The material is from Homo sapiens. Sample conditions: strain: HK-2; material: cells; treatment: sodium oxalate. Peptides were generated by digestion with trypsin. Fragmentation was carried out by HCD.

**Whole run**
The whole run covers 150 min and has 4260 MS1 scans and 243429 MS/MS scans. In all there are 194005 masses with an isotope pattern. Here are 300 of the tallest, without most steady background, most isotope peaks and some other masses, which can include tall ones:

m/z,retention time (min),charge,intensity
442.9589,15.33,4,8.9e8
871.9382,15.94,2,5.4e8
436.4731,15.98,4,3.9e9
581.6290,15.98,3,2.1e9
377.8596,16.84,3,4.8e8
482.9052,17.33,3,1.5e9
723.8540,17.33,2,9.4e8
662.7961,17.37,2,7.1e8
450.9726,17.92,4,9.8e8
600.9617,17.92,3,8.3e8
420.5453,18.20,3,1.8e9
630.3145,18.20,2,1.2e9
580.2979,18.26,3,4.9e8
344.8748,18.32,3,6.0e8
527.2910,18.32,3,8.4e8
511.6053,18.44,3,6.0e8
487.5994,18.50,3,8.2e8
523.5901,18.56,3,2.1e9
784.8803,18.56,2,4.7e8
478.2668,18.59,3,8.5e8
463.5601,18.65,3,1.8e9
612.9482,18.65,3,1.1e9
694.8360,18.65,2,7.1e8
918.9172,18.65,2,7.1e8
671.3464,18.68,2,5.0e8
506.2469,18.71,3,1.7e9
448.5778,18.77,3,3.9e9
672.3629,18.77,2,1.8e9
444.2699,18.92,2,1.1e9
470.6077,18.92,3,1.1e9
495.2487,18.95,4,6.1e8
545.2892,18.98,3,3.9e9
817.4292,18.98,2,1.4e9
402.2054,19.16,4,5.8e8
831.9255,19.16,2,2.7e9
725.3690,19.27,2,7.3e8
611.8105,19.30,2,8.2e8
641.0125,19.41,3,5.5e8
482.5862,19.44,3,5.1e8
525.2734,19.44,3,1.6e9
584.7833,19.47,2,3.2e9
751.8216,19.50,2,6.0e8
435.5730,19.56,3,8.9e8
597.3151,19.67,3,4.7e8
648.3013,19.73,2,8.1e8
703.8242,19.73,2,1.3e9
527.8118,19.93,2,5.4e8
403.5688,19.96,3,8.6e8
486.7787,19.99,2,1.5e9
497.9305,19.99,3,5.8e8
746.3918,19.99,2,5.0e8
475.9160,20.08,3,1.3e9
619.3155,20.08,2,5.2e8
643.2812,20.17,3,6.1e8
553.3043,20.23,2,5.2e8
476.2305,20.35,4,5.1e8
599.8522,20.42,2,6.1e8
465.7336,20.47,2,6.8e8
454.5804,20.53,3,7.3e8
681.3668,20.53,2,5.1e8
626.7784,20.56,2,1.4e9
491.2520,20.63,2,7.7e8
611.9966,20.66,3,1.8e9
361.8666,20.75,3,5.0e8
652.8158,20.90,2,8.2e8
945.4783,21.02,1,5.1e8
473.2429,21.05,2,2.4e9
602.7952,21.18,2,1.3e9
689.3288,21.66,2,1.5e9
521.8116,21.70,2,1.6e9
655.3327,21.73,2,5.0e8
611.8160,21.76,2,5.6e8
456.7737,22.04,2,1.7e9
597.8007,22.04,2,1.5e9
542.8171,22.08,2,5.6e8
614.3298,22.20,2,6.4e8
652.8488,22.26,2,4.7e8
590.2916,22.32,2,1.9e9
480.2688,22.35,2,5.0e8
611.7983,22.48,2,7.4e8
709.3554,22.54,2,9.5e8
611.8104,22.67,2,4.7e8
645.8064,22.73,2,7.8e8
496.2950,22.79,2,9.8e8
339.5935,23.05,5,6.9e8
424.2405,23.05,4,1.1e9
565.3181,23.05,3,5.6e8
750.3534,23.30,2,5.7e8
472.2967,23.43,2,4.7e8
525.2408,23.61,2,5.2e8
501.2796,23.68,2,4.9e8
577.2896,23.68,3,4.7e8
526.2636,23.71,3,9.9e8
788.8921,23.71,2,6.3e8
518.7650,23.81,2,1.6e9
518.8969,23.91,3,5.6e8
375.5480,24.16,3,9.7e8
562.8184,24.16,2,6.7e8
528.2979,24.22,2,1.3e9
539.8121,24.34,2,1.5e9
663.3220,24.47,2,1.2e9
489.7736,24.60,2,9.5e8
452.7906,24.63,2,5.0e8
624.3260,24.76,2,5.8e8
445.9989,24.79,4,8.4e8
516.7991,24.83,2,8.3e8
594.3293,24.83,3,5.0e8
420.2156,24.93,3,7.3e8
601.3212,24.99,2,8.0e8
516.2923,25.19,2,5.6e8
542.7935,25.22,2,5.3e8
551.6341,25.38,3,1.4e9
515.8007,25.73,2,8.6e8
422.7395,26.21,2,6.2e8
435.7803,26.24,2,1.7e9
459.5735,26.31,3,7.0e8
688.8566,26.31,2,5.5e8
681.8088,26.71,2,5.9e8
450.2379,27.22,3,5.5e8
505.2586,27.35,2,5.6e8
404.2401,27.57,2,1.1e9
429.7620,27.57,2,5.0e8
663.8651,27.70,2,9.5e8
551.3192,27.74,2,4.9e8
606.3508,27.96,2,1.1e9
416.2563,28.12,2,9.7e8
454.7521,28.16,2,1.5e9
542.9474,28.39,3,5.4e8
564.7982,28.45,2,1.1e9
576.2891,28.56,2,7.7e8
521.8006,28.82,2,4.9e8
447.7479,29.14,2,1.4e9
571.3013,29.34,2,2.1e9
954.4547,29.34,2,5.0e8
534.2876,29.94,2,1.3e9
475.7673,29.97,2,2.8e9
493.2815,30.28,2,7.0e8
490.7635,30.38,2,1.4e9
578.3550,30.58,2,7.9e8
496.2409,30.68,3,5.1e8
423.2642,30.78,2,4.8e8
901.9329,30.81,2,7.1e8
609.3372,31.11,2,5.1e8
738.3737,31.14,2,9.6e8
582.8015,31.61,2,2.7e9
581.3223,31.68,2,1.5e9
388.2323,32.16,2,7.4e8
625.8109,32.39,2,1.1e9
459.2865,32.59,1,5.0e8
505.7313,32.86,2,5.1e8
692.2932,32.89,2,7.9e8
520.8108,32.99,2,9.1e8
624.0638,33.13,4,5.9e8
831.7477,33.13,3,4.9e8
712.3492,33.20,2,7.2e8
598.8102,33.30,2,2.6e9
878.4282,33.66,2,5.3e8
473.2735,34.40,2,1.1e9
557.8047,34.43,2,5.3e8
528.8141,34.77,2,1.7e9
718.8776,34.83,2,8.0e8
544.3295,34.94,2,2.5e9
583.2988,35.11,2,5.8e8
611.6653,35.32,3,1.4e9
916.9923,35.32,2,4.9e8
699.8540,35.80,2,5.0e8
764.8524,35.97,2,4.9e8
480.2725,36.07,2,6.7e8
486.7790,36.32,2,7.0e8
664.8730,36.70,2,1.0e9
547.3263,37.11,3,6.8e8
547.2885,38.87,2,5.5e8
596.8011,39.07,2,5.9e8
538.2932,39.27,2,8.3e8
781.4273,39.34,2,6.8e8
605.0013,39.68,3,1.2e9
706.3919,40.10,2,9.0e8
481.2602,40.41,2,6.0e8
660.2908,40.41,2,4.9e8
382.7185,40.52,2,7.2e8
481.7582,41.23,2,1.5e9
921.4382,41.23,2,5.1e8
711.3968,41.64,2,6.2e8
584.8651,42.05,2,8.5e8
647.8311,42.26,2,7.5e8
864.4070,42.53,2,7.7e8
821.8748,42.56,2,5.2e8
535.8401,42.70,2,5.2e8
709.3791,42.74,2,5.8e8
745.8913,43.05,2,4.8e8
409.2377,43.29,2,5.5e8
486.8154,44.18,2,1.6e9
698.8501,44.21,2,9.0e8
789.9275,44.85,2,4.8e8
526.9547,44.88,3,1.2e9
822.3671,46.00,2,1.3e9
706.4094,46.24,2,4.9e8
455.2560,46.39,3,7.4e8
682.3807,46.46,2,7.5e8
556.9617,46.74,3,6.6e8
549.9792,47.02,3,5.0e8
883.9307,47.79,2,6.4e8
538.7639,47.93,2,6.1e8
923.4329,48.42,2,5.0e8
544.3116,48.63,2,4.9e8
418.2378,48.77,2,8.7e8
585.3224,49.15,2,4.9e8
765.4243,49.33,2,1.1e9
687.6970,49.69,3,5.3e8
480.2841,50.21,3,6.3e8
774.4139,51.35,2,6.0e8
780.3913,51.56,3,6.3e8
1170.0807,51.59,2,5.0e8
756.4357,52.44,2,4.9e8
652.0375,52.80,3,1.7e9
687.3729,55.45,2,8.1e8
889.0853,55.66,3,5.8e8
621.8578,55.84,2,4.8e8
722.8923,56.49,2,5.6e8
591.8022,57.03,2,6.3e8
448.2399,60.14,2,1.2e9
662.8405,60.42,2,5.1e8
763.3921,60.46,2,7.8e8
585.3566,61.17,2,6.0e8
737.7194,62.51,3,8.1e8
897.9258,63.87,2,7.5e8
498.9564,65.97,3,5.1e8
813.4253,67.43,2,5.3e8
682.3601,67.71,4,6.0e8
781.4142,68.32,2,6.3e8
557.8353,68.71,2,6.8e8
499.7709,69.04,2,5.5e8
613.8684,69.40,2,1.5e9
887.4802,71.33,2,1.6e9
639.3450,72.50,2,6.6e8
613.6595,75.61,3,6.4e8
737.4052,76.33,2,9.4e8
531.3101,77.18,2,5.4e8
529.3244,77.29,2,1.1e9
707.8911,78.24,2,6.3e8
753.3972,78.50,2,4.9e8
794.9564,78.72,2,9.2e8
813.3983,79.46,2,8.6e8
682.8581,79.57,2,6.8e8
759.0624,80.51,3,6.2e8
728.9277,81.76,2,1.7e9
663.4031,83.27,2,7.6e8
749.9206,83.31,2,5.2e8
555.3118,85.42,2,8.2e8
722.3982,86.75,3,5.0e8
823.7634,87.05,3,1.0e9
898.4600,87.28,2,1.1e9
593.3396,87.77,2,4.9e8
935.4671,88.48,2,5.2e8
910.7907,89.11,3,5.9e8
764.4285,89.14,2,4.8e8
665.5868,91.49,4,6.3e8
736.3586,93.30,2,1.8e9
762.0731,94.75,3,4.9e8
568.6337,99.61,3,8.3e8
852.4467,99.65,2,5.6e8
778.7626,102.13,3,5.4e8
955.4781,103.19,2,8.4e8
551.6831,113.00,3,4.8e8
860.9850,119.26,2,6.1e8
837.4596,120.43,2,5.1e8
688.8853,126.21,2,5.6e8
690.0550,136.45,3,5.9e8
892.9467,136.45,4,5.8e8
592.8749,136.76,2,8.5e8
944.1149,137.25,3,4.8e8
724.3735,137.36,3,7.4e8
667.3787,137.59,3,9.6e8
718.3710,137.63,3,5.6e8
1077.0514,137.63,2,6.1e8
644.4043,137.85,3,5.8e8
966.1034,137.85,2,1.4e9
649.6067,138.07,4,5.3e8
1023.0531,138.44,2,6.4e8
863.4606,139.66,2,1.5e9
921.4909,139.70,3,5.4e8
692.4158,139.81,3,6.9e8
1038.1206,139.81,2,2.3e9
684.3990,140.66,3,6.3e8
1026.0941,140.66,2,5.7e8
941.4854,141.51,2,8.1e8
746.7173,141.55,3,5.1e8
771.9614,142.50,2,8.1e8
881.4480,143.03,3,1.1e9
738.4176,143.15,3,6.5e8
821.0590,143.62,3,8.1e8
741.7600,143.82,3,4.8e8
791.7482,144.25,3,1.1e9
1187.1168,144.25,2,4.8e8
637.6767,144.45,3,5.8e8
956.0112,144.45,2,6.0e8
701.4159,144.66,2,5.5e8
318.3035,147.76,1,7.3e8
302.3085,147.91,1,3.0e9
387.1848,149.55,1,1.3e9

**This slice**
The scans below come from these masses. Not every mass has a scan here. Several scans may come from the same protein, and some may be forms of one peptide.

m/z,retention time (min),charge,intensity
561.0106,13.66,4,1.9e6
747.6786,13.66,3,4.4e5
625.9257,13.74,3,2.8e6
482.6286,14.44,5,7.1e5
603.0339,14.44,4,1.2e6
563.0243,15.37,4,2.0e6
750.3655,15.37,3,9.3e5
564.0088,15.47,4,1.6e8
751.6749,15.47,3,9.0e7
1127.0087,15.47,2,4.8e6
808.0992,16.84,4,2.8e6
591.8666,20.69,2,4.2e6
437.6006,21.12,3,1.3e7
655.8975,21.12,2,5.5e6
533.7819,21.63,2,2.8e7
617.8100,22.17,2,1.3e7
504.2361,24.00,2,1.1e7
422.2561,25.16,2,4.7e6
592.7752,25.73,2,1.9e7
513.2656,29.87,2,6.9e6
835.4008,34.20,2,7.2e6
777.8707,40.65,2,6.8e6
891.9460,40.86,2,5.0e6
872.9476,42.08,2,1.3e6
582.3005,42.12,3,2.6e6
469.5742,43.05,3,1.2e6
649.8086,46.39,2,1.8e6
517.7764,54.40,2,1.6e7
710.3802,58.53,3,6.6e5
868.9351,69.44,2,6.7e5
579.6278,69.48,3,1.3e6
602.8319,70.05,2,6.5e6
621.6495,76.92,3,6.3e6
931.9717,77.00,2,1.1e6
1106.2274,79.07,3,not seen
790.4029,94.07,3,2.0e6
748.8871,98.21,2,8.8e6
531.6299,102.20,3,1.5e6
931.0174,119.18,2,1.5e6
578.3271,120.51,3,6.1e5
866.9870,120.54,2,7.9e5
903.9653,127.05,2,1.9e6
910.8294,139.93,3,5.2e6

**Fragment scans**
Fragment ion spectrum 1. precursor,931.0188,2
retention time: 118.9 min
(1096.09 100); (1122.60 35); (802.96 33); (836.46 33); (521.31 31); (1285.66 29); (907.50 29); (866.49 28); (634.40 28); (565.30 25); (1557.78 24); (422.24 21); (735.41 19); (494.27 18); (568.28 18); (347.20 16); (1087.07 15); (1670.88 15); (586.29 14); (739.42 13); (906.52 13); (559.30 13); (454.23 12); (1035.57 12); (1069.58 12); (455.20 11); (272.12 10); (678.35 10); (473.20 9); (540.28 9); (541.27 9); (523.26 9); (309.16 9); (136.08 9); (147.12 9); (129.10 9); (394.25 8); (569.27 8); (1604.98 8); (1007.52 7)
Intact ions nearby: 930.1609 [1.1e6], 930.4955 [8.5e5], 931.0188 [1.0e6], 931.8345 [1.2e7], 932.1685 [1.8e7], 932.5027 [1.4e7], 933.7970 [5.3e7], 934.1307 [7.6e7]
Match: QQPPAVQFVPPLPEWK (more likely than not); or QTGEGVGPQEYTLLKLK (less likely)
Peak identities (top candidate): y1+ 147.12, y4+ 559.30, y7+ 866.49, y14++ 802.96, y1-H2O+ 129.10, y4-H2O+ 541.27

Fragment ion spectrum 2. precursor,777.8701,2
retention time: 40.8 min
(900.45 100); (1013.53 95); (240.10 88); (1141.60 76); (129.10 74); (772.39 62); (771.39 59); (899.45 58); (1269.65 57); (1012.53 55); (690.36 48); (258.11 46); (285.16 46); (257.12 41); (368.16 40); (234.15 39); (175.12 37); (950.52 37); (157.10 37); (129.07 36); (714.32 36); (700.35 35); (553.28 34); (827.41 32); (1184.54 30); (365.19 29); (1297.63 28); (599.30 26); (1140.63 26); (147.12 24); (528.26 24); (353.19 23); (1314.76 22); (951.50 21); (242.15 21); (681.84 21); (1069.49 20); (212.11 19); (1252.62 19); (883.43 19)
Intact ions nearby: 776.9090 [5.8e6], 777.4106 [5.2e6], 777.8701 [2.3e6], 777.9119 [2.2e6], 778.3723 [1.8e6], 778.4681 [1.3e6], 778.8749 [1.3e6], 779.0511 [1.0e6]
Match: EQLDNQLDAYMSK (almost certain)
Peak identities: y1+ 147.12, y2+ 234.15, y3+ 365.19, y4+ 528.26, y5+ 599.30, y6+ 714.32, y7+ 827.41, y9+ 1069.49, y10+ 1184.54, y11+ 1297.63, b2+ 258.11, y1-H2O+ 129.10, b2-H2O+ 240.10, b3-H2O+ 353.19

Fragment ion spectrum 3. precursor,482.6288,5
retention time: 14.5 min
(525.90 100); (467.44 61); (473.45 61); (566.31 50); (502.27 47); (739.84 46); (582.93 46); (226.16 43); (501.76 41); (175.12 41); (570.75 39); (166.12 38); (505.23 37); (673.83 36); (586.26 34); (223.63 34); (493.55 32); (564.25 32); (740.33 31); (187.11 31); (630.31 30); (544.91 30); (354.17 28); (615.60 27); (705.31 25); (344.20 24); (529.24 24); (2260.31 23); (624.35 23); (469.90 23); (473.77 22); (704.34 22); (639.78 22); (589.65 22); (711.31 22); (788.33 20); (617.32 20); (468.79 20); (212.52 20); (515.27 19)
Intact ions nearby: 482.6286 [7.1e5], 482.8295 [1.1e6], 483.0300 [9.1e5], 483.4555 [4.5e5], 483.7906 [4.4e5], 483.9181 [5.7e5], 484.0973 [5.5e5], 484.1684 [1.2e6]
Match: APKPDGPGGGPGGSHMGGNYGDDRR (highly likely)
Peak identities: y1+ 175.12, y2++ 166.12, y3++ 223.63, y9++ 505.23, y10++ 570.75, y13++ 711.31, y14+++ 493.55, y15+++ 525.90, y16+++ 544.91, y18+++ 582.93, b6+ 566.31

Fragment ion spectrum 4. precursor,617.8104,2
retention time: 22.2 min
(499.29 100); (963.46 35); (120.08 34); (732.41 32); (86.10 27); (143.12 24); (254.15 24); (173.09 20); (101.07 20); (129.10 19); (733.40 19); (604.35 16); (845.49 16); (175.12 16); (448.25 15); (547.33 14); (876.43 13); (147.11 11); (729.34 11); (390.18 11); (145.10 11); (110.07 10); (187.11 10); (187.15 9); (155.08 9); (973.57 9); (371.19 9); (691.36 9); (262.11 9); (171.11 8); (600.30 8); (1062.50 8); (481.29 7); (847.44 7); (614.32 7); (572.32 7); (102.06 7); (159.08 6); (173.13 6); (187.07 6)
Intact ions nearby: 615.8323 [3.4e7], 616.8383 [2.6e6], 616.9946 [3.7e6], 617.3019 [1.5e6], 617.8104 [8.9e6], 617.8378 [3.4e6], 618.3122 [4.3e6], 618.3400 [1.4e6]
Match: ATVSFDDPPSAK (almost certain)
Peak identities: y1+ 147.11, y5+ 499.29, y6+ 614.32, y7+ 729.34, y8+ 876.43, y9+ 963.46, y10+ 1062.50, b2+ 173.09, y1-H2O+ 129.10, y5-H2O+ 481.29, b2-H2O+ 155.08, b3-H2O+ 254.15, a2+ 145.10, internal SA 159.08, internal VS 187.11, imm F 120.08

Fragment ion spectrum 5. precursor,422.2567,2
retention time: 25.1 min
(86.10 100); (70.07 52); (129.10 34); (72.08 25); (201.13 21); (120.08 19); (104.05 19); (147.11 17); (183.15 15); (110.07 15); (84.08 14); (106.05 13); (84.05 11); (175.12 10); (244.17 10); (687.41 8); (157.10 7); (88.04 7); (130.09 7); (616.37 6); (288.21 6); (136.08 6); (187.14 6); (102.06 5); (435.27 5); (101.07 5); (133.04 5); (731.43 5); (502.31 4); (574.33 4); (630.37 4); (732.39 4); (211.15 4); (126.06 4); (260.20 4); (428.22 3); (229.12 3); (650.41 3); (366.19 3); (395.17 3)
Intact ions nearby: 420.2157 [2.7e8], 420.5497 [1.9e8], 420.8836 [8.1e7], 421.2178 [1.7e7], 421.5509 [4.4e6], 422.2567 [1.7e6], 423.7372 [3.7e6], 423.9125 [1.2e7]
Match: GVIQDALK (about even)
Peak identities: y1+ 147.11, y2+ 260.20, y5+ 574.33, y6+ 687.41, b2+ 157.10, y1-NH3+ 130.09, a2+ 129.10, internal IQDA 428.22, imm V 72.08, imm Q-NH3 84.05, imm K-NH3 84.08, imm L/I 86.10, imm D 88.04, imm Q 101.07

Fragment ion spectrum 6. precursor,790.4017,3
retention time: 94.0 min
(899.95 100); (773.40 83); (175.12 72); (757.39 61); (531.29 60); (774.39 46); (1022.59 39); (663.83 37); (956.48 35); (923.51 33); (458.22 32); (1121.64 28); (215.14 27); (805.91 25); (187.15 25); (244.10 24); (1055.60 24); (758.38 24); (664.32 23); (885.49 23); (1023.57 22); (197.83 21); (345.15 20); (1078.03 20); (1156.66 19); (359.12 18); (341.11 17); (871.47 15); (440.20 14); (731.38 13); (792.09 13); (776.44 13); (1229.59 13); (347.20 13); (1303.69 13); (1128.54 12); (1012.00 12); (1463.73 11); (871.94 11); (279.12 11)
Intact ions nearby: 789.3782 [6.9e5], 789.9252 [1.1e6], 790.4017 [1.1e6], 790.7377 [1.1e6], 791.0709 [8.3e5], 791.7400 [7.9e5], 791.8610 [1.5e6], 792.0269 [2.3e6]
Match: ITDQIGMFC[Carbamidomethyl]FTGLKPEQVER (almost certain)
Peak identities: y1+ 175.12, y4+ 531.29, y6+ 757.39, y7+ 885.49, y9+ 1055.60, y10+ 1156.66, y11+ 1303.69, y12+ 1463.73, y13++ 805.91, y15++ 899.95, y16++ 956.48, y18++ 1078.03, y19++ 1128.54, b2+ 215.14, b4+ 458.22, y17-NH3++ 1012.00, a2+ 187.15, internal DQ 244.10, internal TDQ 345.15

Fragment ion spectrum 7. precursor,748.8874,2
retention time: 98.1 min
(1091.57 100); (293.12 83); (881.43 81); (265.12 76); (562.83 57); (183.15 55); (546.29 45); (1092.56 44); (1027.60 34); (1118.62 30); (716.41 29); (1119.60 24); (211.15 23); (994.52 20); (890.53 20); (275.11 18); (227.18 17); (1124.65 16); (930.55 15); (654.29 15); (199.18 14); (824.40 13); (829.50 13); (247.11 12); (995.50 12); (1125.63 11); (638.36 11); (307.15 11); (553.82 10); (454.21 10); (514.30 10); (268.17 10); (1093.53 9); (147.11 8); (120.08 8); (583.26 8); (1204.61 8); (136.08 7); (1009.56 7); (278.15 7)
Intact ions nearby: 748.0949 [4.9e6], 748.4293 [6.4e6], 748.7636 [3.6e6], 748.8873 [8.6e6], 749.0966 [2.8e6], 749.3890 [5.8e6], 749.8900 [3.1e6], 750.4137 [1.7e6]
Match: EYLPIGGLAEFC[Carbamidomethyl]K (almost certain)
Peak identities: y1+ 147.11, y2+ 307.15, y3+ 454.21, y4+ 583.26, y5+ 654.29, y7+ 824.40, y8+ 881.43, y9+ 994.52, y10+ 1091.57, y10++ 546.29, b2+ 293.12, b2-H2O+ 275.11, a2+ 265.12, internal LP-CO 183.15, internal LP 211.15, internal PIG 268.17, imm F 120.08, imm Y 136.08
Probably co-isolated: LLIQVGHEPMPPTLGTNVLGR (3+, m/z 748.09): b2+ 227.18, y7+ 716.41, y10+ 1027.60, b10+ 1118.62, y11+ 1124.65

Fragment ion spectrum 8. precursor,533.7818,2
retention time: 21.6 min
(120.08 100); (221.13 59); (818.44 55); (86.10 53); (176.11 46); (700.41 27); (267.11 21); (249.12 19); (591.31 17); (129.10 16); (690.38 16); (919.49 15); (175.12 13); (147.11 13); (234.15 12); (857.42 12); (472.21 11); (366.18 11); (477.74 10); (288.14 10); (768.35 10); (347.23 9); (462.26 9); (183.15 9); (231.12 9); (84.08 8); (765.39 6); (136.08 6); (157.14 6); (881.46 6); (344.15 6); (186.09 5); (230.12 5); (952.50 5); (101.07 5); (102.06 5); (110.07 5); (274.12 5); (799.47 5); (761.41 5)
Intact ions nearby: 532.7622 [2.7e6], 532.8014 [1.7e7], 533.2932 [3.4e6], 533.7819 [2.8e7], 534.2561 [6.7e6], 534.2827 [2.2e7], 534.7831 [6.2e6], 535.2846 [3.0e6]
Match: FTGAVEDISK (almost certain)
Peak identities: y1+ 147.11, y2+ 234.15, y3+ 347.23, y4+ 462.26, y5+ 591.31, y6+ 690.38, y7+ 761.41, y8+ 818.44, y9+ 919.49, b2+ 249.12, y1-H2O+ 129.10, b2-H2O+ 231.12, b3-H2O+ 288.14, a2+ 221.13, internal TGA 230.12, internal VED 344.15, imm K-NH3 84.08, imm L/I 86.10, imm E 102.06, imm F 120.08

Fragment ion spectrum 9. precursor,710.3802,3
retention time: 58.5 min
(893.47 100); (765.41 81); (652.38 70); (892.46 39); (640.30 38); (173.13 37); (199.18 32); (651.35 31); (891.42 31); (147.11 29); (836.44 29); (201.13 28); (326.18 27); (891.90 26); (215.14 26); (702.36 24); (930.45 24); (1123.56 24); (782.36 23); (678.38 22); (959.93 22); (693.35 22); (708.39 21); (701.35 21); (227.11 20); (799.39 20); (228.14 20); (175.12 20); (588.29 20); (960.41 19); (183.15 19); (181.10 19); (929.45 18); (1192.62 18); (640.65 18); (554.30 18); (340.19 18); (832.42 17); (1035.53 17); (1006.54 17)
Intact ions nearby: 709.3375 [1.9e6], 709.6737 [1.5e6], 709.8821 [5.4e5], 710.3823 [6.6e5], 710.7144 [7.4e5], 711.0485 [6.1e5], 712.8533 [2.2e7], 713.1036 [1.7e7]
Match: MTGGIQGPGPINIGAGGPPQGPR (highly likely)
Peak identities: y1+ 175.12, y5+ 554.30, y6+ 651.35, y6++ 326.18, y7+ 708.39, y8+ 765.41, y9+ 836.44, y10+ 893.47, y11+ 1006.54, b6+ 588.29, b9+ 799.39, b12+ 1123.56, b9-NH3+ 782.36, internal GGI 228.14

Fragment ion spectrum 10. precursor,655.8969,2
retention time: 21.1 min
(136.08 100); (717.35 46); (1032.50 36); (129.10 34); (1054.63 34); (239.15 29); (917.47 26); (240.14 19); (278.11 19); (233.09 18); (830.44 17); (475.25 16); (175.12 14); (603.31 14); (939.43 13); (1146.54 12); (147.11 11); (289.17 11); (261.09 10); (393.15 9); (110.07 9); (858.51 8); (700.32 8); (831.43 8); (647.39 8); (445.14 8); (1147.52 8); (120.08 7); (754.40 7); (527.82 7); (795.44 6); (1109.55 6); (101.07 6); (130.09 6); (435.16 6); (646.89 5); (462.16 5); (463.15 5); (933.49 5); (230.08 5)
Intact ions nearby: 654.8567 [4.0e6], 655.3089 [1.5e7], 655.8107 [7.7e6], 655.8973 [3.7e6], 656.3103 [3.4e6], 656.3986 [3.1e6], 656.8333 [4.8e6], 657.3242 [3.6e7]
Match: QKPVLEEQVIK (highly likely)
Peak identities: y1+ 147.11, y7+ 858.51, y9+ 1054.63, y1-H2O+ 129.10, y1-NH3+ 130.09, b2-H2O+ 239.15, b2-NH3+ 240.14, a1+ 101.07, precursor-H2O++ 646.89, precursor-H2O++ isotope 647.39

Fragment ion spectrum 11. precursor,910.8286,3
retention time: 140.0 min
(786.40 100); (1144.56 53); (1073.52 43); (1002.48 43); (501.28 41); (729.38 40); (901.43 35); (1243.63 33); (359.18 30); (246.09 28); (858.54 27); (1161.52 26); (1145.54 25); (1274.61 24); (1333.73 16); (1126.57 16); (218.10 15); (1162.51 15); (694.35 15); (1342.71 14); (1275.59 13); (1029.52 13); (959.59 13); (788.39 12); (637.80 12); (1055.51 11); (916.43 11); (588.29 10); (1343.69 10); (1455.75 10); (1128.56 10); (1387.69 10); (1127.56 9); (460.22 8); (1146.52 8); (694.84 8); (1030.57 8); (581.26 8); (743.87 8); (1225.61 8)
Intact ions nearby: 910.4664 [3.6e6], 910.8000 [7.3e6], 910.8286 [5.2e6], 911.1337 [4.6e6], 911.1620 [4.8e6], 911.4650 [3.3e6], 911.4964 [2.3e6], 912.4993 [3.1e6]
Match: QILDWHFANLEFANATPLSTLSLK picked at isotope +1 (about even)
Peak identities: y8+ 858.54, y9+ 959.59, b20-H2O++ 1126.57

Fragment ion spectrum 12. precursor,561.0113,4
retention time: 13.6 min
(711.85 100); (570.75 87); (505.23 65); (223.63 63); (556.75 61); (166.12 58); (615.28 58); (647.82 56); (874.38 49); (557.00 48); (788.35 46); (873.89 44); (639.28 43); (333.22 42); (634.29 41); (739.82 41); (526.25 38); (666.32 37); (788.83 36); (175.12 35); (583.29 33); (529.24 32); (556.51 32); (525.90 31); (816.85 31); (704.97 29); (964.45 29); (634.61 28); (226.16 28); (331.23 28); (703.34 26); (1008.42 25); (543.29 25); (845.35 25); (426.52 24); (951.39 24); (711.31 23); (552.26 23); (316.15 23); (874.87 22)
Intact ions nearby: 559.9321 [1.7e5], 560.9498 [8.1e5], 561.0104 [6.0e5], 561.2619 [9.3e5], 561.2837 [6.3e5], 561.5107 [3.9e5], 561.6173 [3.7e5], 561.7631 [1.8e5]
Against scan 3, the neutral mass is about 168.09 Da lighter. Shared peaks include that scan's y1+, y2++, y3++, y9++, y10++, y13++ and y15+++.
Match: KPDGPGGGPGGSHMGGNYGDDRR (almost certain)
Peak identities: y1+ 175.12, y2+ 331.23, y2++ 166.12, y3++ 223.63, y9++ 505.23, y10++ 570.75, y11++ 639.28, y11+++ 426.52, y13++ 711.31, y14++ 739.82, y15++ 788.35, y15+++ 525.90, y16++ 816.85, y17++ 845.35, y18++ 873.89, y19+++ 615.28, y20+++ 634.29, y21++ 1008.42, y22+++ 704.97, b2+ 226.16, b8+ 666.32, b12+ 964.45, precursor-H2O++++ 556.51, precursor-NH3++++ 556.75, precursor-NH3++++ isotope 557.00

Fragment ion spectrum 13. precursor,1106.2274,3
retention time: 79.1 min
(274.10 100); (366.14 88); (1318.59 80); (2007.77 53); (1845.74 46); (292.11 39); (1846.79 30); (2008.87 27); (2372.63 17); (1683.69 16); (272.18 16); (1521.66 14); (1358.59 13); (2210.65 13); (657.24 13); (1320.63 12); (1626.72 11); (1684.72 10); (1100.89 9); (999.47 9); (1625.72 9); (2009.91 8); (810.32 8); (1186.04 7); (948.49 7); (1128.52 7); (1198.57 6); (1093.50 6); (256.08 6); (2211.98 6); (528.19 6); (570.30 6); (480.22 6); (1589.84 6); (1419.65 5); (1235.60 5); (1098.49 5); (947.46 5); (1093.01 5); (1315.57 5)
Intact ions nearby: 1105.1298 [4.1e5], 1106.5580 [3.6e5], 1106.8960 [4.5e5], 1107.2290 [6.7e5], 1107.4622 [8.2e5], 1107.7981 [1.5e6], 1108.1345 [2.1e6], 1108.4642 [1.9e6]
Match: VDHQTGPIVWGEPGTN[Deamidated]GQHAFYQLIHQGTK (less likely); or VDHQ[Deamidated]TGPIVWGEPGTNGQHAFYQLIHQGTK (less likely)
Peak identities (top candidate): y5+ 570.30, b4+ 480.22

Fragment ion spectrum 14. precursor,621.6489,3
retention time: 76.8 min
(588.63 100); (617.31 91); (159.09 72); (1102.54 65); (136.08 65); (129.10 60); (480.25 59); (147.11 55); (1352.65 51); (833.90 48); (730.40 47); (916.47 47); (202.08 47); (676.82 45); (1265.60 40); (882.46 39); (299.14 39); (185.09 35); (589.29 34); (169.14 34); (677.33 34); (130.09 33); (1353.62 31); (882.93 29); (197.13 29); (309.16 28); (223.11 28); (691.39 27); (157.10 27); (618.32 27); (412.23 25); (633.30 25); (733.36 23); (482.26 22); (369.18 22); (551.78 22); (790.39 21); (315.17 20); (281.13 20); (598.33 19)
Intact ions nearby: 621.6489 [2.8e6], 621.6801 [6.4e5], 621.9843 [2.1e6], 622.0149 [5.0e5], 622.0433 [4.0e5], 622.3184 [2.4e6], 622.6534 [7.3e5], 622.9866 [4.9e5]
Match: VPSNLSYGEWLHGFEK (almost certain)
Peak identities: y1+ 147.11, y4+ 480.25, y5+ 617.31, y5++ 309.16, y6+ 730.40, y7+ 916.47, y9+ 1102.54, y9++ 551.78, y10+ 1265.60, y10++ 633.30, y11+ 1352.65, y11++ 676.82, y12++ 733.36, y13++ 790.39, y14++ 833.90, b2+ 197.13, b6+ 598.33, y1-H2O+ 129.10, y1-NH3+ 130.09, a2+ 169.14, internal PS-CO 157.10, internal PS 185.09, internal SN 202.08, internal PSN-H2O 281.13, internal PSN 299.14, internal SNL 315.17, imm Y 136.08, imm W 159.09

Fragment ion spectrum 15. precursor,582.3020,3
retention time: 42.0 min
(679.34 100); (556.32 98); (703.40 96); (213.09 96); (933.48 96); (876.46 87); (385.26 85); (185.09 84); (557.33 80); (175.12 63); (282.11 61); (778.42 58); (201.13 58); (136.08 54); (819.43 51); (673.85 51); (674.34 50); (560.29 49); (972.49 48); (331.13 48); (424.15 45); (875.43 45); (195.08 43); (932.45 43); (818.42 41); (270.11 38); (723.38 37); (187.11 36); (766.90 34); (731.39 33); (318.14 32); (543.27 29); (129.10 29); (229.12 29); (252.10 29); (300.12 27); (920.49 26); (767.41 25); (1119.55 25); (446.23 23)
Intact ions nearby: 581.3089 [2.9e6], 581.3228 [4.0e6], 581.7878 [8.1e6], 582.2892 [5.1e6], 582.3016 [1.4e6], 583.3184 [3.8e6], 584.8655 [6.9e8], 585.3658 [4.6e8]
Match: DPSVNLFGHVGSTTASR (almost certain)
Peak identities: y1+ 175.12, y7+ 679.34, y8+ 778.42, y10+ 972.49, y11+ 1119.55, y11++ 560.29, y13++ 673.85, y14++ 723.38, y15++ 766.90, b2+ 213.09, b3+ 300.12, b2-H2O+ 195.08, b3-H2O+ 282.11, a2+ 185.09

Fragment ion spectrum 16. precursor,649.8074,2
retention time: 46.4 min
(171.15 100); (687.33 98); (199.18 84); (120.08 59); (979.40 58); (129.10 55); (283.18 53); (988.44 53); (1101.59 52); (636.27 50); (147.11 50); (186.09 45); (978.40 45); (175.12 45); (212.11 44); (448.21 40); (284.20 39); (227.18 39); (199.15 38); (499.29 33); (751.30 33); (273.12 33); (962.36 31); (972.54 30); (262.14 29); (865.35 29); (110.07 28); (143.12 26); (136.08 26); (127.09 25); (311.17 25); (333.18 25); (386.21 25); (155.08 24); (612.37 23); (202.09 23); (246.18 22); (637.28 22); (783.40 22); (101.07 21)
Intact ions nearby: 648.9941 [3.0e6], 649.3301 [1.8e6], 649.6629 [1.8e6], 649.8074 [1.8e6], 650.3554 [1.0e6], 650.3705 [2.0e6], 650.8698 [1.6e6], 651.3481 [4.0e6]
Match: GPGVWDPNWDR (almost certain)
Peak identities: y1+ 175.12, y5+ 687.33, y7+ 988.44, b2+ 155.08, b3+ 212.11, b4+ 311.17, y2-NH3+ 273.12, a2+ 127.09, a4+ 283.18

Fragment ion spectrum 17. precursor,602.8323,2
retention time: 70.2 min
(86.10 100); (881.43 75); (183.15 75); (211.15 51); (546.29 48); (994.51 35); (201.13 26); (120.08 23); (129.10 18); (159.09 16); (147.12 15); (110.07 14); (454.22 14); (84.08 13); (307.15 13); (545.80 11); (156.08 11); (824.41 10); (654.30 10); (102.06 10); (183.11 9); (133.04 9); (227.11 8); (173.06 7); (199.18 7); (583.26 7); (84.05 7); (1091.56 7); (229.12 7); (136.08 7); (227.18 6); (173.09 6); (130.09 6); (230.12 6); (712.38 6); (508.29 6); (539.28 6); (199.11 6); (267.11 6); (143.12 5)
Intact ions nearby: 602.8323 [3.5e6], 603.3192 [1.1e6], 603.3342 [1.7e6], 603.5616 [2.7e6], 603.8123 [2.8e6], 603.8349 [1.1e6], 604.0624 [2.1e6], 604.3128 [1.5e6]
Relative to scan 7, the neutral mass is about 292.11 Da lighter. Shared peaks include scan 7's y3+, y4+, y5+, y7+, y8+, y9+, y10+ and y10++.
Match: LPIGGLAEFC[Carbamidomethyl]K (almost certain)
Peak identities: y1+ 147.12, y2+ 307.15, y3+ 454.22, y4+ 583.26, y5+ 654.30, y7+ 824.41, y8+ 881.43, y9+ 994.51, y10+ 1091.56, y10++ 546.29, b2+ 211.15, y1-H2O+ 129.10, y1-NH3+ 130.09, a2+ 183.15, imm E-H2O 84.05, imm K-NH3 84.08, imm L/I 86.10, imm E 102.06, imm F 120.08, imm C(cam) 133.04

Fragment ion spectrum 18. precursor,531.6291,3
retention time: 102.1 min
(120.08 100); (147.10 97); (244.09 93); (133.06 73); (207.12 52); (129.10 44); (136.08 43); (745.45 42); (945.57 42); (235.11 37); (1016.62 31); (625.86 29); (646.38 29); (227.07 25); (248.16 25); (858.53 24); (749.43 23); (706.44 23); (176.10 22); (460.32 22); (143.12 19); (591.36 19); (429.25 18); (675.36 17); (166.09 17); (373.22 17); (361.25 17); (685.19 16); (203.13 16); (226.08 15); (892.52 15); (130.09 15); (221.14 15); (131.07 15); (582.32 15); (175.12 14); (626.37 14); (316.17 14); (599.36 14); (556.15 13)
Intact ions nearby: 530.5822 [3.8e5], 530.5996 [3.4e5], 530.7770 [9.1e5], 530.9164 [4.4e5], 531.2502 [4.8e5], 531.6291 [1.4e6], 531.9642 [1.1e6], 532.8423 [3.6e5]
Match: DQVSFASLVEELKK (almost certain)
Peak identities: y5+ 646.38, y6+ 745.45, y6++ 373.22, y7+ 858.53, y8+ 945.57, y9+ 1016.62, y11++ 625.86, b2+ 244.09, y1-H2O+ 129.10, y1-NH3+ 130.09, b2-H2O+ 226.08, b2-NH3+ 227.07, imm F 120.08

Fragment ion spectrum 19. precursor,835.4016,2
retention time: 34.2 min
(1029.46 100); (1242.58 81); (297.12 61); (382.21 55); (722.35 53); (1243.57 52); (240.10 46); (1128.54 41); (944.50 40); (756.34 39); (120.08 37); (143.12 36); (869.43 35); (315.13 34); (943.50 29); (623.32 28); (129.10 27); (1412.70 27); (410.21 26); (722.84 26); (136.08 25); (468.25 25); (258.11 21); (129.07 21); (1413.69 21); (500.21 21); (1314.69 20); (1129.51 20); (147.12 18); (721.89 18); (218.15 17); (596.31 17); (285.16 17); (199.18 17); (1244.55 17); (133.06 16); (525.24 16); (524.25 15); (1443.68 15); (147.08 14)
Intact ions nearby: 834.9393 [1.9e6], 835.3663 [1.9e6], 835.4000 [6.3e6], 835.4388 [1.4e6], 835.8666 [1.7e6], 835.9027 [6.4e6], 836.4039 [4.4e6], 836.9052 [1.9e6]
Match: EQGINVC[Carbamidomethyl]LC[Carbamidomethyl]QSYAK (almost certain)
Peak identities: y1+ 147.12, y2+ 218.15, y4+ 468.25, y5+ 596.31, y6+ 756.34, y7+ 869.43, y8+ 1029.46, y9+ 1128.54, y10+ 1242.58, y12+ 1412.70, b2+ 258.11, b3+ 315.13, y1-H2O+ 129.10, b2-H2O+ 240.10, b3-H2O+ 297.12, b4-H2O+ 410.21, b5-H2O+ 524.25, b5-NH3+ 525.24, b6-H2O+ 623.32, internal GIN 285.16, imm Y 136.08

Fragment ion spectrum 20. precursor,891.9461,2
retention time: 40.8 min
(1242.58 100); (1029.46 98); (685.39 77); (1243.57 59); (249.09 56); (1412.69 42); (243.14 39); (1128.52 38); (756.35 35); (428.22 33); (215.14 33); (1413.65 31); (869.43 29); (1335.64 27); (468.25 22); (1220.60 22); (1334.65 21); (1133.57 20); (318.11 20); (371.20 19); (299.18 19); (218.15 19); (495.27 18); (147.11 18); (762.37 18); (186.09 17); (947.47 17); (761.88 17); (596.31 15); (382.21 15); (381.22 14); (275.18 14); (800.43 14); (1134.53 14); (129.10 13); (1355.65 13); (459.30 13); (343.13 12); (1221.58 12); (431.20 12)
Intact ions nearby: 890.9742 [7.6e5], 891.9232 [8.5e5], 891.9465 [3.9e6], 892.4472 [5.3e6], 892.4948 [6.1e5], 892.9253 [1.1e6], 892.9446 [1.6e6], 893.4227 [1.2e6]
Against scan 19, the neutral mass is about 113.09 Da heavier. Shared peaks include scan 19's y4+, y5+, y6+, y7+, y8+, y9+, y10+ and y12+. Moved by the same mass: scan 19's b2+ to 371.20 (b3+ here), b3+ to 428.22 (b4+ here).
Match: IEQGINVC[Carbamidomethyl]LC[Carbamidomethyl]QSYAK (almost certain)
Peak identities: y1+ 147.11, y2+ 218.15, y3+ 381.22, y4+ 468.25, y5+ 596.31, y6+ 756.35, y7+ 869.43, y8+ 1029.46, y9+ 1128.52, y10+ 1242.58, y11+ 1355.65, y12+ 1412.69, b2+ 243.14, b3+ 371.20, b4+ 428.22, y1-H2O+ 129.10, y13-H2O++ 761.88, y13-NH3++ 762.37, a2+ 215.14, internal QG 186.09, internal QGI 299.18

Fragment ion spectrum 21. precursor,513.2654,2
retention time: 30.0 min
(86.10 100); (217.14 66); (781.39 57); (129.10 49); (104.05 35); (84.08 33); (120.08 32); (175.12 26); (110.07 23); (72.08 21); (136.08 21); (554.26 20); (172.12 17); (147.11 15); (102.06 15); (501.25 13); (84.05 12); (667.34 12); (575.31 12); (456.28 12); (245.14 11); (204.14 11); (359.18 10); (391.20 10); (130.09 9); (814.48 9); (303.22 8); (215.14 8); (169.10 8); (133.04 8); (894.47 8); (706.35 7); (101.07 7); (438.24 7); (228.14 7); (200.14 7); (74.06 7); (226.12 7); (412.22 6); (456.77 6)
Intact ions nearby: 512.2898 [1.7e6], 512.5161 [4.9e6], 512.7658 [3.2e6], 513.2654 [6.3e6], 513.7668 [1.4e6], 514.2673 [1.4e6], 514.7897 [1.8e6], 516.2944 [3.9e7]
Match: MINLYTDR (almost certain)
Peak identities: y1+ 175.12, y3+ 391.20, y4+ 554.26, y5+ 667.34, y6+ 781.39, y7+ 894.47, b2+ 245.14, b3+ 359.18, a2+ 217.14, internal IN-CO 200.14, internal IN 228.14, imm T 74.06, imm L/I 86.10, imm M 104.05, imm Y 136.08

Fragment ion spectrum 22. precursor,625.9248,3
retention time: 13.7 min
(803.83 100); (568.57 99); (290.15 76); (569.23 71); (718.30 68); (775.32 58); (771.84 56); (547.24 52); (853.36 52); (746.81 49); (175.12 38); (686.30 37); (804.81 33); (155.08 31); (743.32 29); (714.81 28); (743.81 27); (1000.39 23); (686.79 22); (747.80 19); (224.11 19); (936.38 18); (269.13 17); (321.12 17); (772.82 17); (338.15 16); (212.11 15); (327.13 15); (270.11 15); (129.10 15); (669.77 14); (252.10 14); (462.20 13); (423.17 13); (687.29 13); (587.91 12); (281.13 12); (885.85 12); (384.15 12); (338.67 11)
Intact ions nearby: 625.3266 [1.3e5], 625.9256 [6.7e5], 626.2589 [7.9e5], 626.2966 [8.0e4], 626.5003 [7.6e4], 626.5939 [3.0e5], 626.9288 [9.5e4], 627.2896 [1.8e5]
Match: DGPGGGPGGSHM[Oxidation]GGNYGDDR (highly likely)
Peak identities: y1+ 175.12, y2+ 290.15, y4+ 462.20, y8+ 853.36, y9+ 1000.39, y13++ 669.77, y14++ 718.30, y15++ 746.81, y16++ 775.32, y17++ 803.83, y18+++ 568.57, b3+ 270.11, b4+ 327.13, b5+ 384.15, b14++ 569.23, y15-CH4SO++ 714.81, y16-CH4SO++ 743.32, y17-CH4SO++ 771.84, b3-H2O+ 252.10, b6-H2O+ 423.17, internal GPG 212.11, internal GPGG 269.13

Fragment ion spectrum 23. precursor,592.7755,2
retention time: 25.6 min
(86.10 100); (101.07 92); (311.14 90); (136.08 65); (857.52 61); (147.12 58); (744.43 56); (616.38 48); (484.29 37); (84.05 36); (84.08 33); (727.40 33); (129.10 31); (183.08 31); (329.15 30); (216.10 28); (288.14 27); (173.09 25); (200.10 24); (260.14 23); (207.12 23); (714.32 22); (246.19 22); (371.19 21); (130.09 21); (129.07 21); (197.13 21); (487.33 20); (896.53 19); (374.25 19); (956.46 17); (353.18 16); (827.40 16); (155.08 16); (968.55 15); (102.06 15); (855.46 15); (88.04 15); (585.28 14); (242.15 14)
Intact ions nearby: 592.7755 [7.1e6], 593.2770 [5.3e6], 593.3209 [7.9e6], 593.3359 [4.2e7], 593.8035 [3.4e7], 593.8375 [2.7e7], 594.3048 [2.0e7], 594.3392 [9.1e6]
Relative to scan 2, the neutral mass is about 370.19 Da lighter. Recurring here: scan 2's y1+, y6+ and y7+.
Match: DNQLDAYMSK (about even)
Peak identities: y1+ 147.12, y6+ 714.32, y7+ 827.40, y1-H2O+ 129.10, y1-NH3+ 130.09, a1+ 88.04, imm Q-NH3 84.05, imm K-NH3 84.08, imm L/I 86.10, imm Q 101.07, imm Y 136.08

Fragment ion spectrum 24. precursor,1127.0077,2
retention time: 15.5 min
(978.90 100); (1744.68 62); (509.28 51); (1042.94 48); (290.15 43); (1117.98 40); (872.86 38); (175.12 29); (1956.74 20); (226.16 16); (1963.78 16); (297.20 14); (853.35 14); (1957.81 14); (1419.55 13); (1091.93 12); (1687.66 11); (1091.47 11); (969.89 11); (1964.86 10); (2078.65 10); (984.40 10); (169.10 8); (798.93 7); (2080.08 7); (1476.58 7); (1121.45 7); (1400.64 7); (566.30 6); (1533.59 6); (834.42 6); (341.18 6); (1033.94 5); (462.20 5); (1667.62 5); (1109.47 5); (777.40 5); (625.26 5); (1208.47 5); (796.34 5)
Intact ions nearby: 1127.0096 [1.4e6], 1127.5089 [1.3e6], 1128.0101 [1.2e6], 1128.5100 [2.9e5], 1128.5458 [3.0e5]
Compared with scan 22, this peptide measures about 377.25 Da heavier. The peaks in common include scan 22's y1+, y2+, y4+ and y8+.
Match: APKPDGPGGGPGGSHMGGNYGDDR (almost certain)
Peak identities: y1+ 175.12, y2+ 290.15, y4+ 462.20, y5+ 625.26, y7+ 796.34, y8+ 853.35, y9+ 984.40, y10+ 1121.45, y11+ 1208.47, y14+ 1419.55, y15+ 1476.58, y16+ 1533.59, y18+ 1687.66, y19+ 1744.68, y19++ 872.86, y21++ 978.90, y22++ 1042.94, y23++ 1091.47, b2+ 169.10, b3+ 297.20, b5+ 509.28, b6+ 566.30, b9+ 777.40, b10+ 834.42, b16+ 1400.64, y21-H2O++ 969.89, y22-H2O++ 1033.94, precursor-H2O++ 1117.98, internal PK 226.16, internal KPD 341.18

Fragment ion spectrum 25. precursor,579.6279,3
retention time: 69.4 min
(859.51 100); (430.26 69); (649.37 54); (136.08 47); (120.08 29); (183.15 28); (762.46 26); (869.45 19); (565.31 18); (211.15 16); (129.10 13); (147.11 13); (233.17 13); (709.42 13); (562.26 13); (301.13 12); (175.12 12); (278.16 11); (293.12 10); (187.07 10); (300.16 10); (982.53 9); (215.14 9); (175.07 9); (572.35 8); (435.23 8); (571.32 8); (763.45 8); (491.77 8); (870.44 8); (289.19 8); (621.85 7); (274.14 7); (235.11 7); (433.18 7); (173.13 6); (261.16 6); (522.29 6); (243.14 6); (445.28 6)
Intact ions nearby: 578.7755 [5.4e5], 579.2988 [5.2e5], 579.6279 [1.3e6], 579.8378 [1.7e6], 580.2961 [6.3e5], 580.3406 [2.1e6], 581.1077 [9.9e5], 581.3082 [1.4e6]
Match: DSYEIFIC[Carbamidomethyl]HANVIR (almost certain)
Peak identities: y1+ 175.12, y5+ 572.35, y6+ 709.42, y7+ 869.45, y7++ 435.23, y8+ 982.53, y8++ 491.77, y9++ 565.31, y10++ 621.85, a2+ 175.07, imm F 120.08, imm Y 136.08

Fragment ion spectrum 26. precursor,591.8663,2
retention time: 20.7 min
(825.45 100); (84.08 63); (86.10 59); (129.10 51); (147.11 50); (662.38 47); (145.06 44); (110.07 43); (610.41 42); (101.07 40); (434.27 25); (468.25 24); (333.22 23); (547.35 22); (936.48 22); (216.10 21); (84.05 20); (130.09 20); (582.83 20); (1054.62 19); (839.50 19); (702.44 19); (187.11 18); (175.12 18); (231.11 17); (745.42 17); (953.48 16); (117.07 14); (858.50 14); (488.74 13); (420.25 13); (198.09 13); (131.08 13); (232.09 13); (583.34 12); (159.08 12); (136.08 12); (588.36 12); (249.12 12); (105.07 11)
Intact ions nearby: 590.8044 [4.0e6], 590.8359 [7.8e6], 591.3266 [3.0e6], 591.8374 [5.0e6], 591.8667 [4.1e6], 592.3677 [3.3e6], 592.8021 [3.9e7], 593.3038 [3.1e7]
Compared with scan 10, this peptide measures about 128.06 Da lighter. The peaks in common include scan 10's y1+, y7+ and y9+.
Match: KPVLEEQVIK (about even)
Peak identities: y1+ 147.11, y7+ 858.50, y9+ 1054.62, y1-H2O+ 129.10, y1-NH3+ 130.09, precursor-NH3++ 583.34, imm E-H2O 84.05, imm K-NH3 84.08, imm L/I 86.10, imm Q 101.07

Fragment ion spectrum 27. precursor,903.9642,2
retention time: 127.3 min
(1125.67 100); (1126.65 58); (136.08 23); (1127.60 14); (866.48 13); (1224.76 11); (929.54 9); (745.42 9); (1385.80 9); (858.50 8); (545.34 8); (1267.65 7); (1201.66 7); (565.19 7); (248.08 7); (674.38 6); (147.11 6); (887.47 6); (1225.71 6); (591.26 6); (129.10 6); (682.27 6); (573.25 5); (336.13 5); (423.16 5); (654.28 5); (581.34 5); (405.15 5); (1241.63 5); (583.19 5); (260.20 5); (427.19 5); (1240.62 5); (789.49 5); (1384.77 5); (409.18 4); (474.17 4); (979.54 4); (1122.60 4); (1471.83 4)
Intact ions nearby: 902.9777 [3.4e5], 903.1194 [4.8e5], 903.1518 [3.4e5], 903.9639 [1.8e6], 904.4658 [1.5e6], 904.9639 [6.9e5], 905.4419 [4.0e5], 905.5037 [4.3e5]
Match: N[Deamidated]GYSC[Carbamidomethyl]VPVALAEGLDIK (highly likely)
Peak identities: y1+ 147.11, y2+ 260.20, y5+ 545.34, y6+ 674.38, y7+ 745.42, y8+ 858.50, y9+ 929.54, y11+ 1125.67, y13+ 1384.77, b3+ 336.13, b4+ 423.16, b5+ 583.19, y1-H2O+ 129.10, b4-H2O+ 405.15, b5-H2O+ 565.19, internal PVALAE 581.34, imm Y 136.08

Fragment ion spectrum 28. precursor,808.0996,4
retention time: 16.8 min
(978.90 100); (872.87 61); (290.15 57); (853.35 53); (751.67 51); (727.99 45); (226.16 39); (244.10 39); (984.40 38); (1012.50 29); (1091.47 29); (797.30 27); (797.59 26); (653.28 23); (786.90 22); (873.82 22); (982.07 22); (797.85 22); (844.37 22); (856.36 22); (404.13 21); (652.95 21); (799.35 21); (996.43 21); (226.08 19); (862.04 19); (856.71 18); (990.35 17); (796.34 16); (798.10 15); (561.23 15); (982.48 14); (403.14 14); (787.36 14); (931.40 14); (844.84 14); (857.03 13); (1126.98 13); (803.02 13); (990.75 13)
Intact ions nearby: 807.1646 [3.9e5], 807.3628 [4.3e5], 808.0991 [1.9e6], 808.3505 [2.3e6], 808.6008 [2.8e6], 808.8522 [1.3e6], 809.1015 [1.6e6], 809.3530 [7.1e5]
Match: NEC[Carbamidomethyl]NQC[Carbamidomethyl]K[Carbamyl]APKPDGPGGGPGGSHMGGNYGDDR (less likely); or NEC[Carbamidomethyl]NQC[Carbamidomethyl]KAPK[Carbamyl]PDGPGGGPGGSHMGGNYGDDR (less likely)
Peak identities (top candidate): y2+ 290.15, y7+ 796.34, y8+ 853.35, y9+ 984.40, y10++ 561.23, y18++ 844.37, y19++ 872.87, y21++ 978.90, y23++ 1091.47, y23+++ 727.99, y24++ 1126.98, y24+++ 751.67, y26+++ 862.04, b2+ 244.10, b3+ 404.13, b2-H2O+ 226.08, internal PK 226.16, internal C[Carbamidomethyl]NQ 403.14

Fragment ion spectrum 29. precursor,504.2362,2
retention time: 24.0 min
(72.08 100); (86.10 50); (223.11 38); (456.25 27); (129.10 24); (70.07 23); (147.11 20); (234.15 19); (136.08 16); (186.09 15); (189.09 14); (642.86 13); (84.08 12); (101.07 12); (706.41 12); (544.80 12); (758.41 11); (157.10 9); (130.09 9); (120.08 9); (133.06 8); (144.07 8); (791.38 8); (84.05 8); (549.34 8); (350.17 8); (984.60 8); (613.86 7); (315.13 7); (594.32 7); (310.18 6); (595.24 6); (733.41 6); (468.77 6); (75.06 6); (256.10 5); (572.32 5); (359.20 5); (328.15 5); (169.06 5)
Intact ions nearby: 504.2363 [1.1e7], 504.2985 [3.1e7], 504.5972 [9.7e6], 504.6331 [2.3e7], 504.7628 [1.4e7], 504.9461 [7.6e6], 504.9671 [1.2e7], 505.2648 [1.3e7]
Match: DTGFMPPDK (almost certain)
Peak identities: y1+ 147.11, y3+ 359.20, y4+ 456.25, y7+ 791.38, y1-H2O+ 129.10, y1-NH3+ 130.09, b3-H2O+ 256.10, a2+ 189.09, imm P 70.07, imm K-NH3 84.08, imm F 120.08

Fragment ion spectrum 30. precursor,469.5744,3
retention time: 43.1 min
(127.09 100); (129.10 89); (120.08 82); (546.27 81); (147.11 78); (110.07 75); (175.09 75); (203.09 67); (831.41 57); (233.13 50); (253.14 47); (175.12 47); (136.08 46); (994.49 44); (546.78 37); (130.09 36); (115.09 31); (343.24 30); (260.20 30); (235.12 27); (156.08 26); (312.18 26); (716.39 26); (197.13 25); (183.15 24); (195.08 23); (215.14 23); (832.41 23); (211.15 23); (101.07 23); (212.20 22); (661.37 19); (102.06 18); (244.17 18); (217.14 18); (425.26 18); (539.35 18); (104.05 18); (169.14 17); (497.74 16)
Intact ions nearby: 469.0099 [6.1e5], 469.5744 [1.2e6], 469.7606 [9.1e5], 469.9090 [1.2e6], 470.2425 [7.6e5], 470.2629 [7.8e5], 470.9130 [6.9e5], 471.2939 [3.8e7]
Match: AMLPYDQYLHR (almost certain)
Peak identities: y1+ 175.12, y2+ 312.18, y3+ 425.26, y5+ 716.39, y6+ 831.41, y7+ 994.49, y7++ 497.74, y8++ 546.27, b2+ 203.09, a2+ 175.09, imm Q 101.07, imm M 104.05, imm H 110.07, imm Y 136.08

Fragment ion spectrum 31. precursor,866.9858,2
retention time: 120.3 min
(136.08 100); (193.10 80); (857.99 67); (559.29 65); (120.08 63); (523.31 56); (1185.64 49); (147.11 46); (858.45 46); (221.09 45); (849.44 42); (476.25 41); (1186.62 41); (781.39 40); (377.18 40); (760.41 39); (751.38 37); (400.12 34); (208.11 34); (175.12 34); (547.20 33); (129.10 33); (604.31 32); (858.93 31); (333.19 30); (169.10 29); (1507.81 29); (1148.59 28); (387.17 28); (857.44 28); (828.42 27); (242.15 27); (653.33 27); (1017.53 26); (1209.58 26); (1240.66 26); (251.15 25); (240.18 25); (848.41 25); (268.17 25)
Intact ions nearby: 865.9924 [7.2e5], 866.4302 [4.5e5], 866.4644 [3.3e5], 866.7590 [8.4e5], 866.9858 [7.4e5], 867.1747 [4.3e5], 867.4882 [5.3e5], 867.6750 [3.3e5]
Match: QPPAVQFVPPLPEWK (highly likely)
Peak identities: y1+ 147.11, y2+ 333.19, y4+ 559.29, y10+ 1240.66, y13+ 1507.81, y1-H2O+ 129.10, y7-NH3+ 849.44, b2-H2O+ 208.11, b4-NH3+ 377.18, b5-NH3+ 476.25, b6-NH3+ 604.31, b7-NH3+ 751.38, precursor-NH3++ 858.45, internal PAV 268.17, imm F 120.08

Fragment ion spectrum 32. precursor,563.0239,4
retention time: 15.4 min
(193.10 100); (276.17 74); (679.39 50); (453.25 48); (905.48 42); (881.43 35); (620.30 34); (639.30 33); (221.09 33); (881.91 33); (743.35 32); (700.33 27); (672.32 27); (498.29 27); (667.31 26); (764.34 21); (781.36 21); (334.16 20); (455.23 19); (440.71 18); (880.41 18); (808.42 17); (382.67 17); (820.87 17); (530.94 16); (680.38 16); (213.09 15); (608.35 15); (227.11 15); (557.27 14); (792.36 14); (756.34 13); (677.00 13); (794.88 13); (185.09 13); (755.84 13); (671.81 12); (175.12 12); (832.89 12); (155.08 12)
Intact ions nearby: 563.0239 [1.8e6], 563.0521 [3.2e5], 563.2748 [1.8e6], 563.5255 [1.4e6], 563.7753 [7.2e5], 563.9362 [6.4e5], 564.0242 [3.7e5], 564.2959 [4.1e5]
Match: GYLGPPHQGPPMHHASGHDTR (almost certain)
Peak identities: y1+ 175.12, y2+ 276.17, y6+ 672.32, y7+ 743.35, y8+ 880.41, y8++ 440.71, y12++ 671.81, y13++ 700.33, y14++ 764.34, y18+++ 639.30, y19+++ 677.00, b2+ 221.09, b16++ 832.89, b18+++ 620.30, y14-NH3++ 755.84, a2+ 193.10, internal GP 155.08, y14-NH3++ isotope 756.34

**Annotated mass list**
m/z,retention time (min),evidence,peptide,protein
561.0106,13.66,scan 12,KPDGPGGGPGGSHMGGNYGDDRR,FUS
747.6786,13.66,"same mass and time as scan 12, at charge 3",KPDGPGGGPGGSHMGGNYGDDRR,FUS
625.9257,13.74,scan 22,DGPGGGPGGSHM[Oxidation]GGNYGDDR,FUS
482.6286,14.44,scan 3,APKPDGPGGGPGGSHMGGNYGDDRR,FUS
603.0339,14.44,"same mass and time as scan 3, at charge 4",APKPDGPGGGPGGSHMGGNYGDDRR,FUS
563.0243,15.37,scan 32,GYLGPPHQGPPMHHASGHDTR,CSTF2T
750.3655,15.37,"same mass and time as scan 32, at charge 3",GYLGPPHQGPPMHHASGHDTR,CSTF2T
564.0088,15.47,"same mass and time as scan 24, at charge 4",APKPDGPGGGPGGSHMGGNYGDDR,FUS
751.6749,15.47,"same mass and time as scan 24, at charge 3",APKPDGPGGGPGGSHMGGNYGDDR,FUS
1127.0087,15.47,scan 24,APKPDGPGGGPGGSHMGGNYGDDR,FUS
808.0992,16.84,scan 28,NEC[Carbamidomethyl]NQC[Carbamidomethyl]K[Carbamyl]APKPDGPGGGPGGSHMGGNYGDDR (only a guess),"FUS, if the peptide is right"
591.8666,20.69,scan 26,KPVLEEQVIK (uncertain),"KTN1, if the peptide is right"
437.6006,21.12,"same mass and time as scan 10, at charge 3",QKPVLEEQVIK,KTN1
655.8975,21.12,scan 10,QKPVLEEQVIK,KTN1
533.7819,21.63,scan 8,FTGAVEDISK,GOT2
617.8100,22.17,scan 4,ATVSFDDPPSAK,FUS (or a close relative)
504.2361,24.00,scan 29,DTGFMPPDK,PGAM5
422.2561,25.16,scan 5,GVIQDALK (uncertain),"KTN1, if the peptide is right"
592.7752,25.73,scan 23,DNQLDAYMSK (uncertain),"CHTOP, if the peptide is right"
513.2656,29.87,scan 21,MINLYTDR,FUS
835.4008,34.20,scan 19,EQGINVC[Carbamidomethyl]LC[Carbamidomethyl]QSYAK,GOT2
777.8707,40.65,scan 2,EQLDNQLDAYMSK,CHTOP
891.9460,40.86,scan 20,IEQGINVC[Carbamidomethyl]LC[Carbamidomethyl]QSYAK,GOT2
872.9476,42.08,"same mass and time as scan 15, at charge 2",DPSVNLFGHVGSTTASR,KDM1A
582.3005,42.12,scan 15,DPSVNLFGHVGSTTASR,KDM1A
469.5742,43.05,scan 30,AMLPYDQYLHR,GPI
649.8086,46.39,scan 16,GPGVWDPNWDR,PGAM5
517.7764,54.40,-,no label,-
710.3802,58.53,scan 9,MTGGIQGPGPINIGAGGPPQGPR,CSTF2T
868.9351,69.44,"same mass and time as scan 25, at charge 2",DSYEIFIC[Carbamidomethyl]HANVIR,PGAM5
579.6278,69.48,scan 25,DSYEIFIC[Carbamidomethyl]HANVIR,PGAM5
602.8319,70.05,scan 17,LPIGGLAEFC[Carbamidomethyl]K,GOT2
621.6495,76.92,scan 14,VPSNLSYGEWLHGFEK,KTN1
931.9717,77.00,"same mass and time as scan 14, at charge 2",VPSNLSYGEWLHGFEK,KTN1
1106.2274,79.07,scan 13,VDHQTGPIVWGEPGTN[Deamidated]GQHAFYQLIHQGTK (only a guess),"GPI, if the peptide is right"
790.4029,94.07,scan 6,ITDQIGMFC[Carbamidomethyl]FTGLKPEQVER,GOT2
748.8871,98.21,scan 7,EYLPIGGLAEFC[Carbamidomethyl]K,GOT2
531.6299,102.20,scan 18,DQVSFASLVEELKK,KTN1
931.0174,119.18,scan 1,QQPPAVQFVPPLPEWK (uncertain),"KDM1A, if the peptide is right"
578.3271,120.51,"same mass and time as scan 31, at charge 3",QPPAVQFVPPLPEWK,KDM1A
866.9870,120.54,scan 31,QPPAVQFVPPLPEWK,KDM1A
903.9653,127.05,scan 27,N[Deamidated]GYSC[Carbamidomethyl]VPVALAEGLDIK,KDM1A
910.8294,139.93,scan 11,QILDWHFANLEFANATPLSTLSLK picked at isotope +1 (uncertain),"KDM1A, if the peptide is right"

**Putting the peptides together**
- Scans 3, 4, 12, 21, 22 and 24: 6 peptides of RNA-binding protein FUS (FUS, P35637). These scans cover residues 321-328, 337-348 and 449-473 of its 526 residues. 1 of the peptides could also come from a close relative. Scan 28 may belong here too.
- Scans 6, 7, 8, 17, 19 and 20: 6 peptides of Aspartate aminotransferase, mitochondrial (GOT2, P00505). These scans cover residues 95-107, 191-200, 265-279 and 374-393 of its 430 residues.
- Scans 9 and 32: 2 peptides of Cleavage stimulation factor subunit 2 tau variant (CSTF2T, Q9H0L4). These scans cover residues 353-373 and 471-493 of its 616 residues.
- Scans 10, 14 and 18: 3 peptides of Kinectin (KTN1, Q86UP2). These scans cover residues 121-131, 788-801 and 1085-1100 of its 1357 residues. Scans 5 and 26 may belong here too.
- Scans 15, 27 and 31: 3 peptides of Lysine-specific histone demethylase 1A (KDM1A, O60341). These scans cover residues 569-585, 633-647 and 672-688 of its 852 residues. Scans 1 and 11 may belong here too.
- Scans 16, 25 and 29: 3 peptides of Serine/threonine-protein phosphatase PGAM5, mitochondrial (PGAM5, Q96HS1). These scans cover residues 54-64, 222-235 and 277-285 of its 289 residues.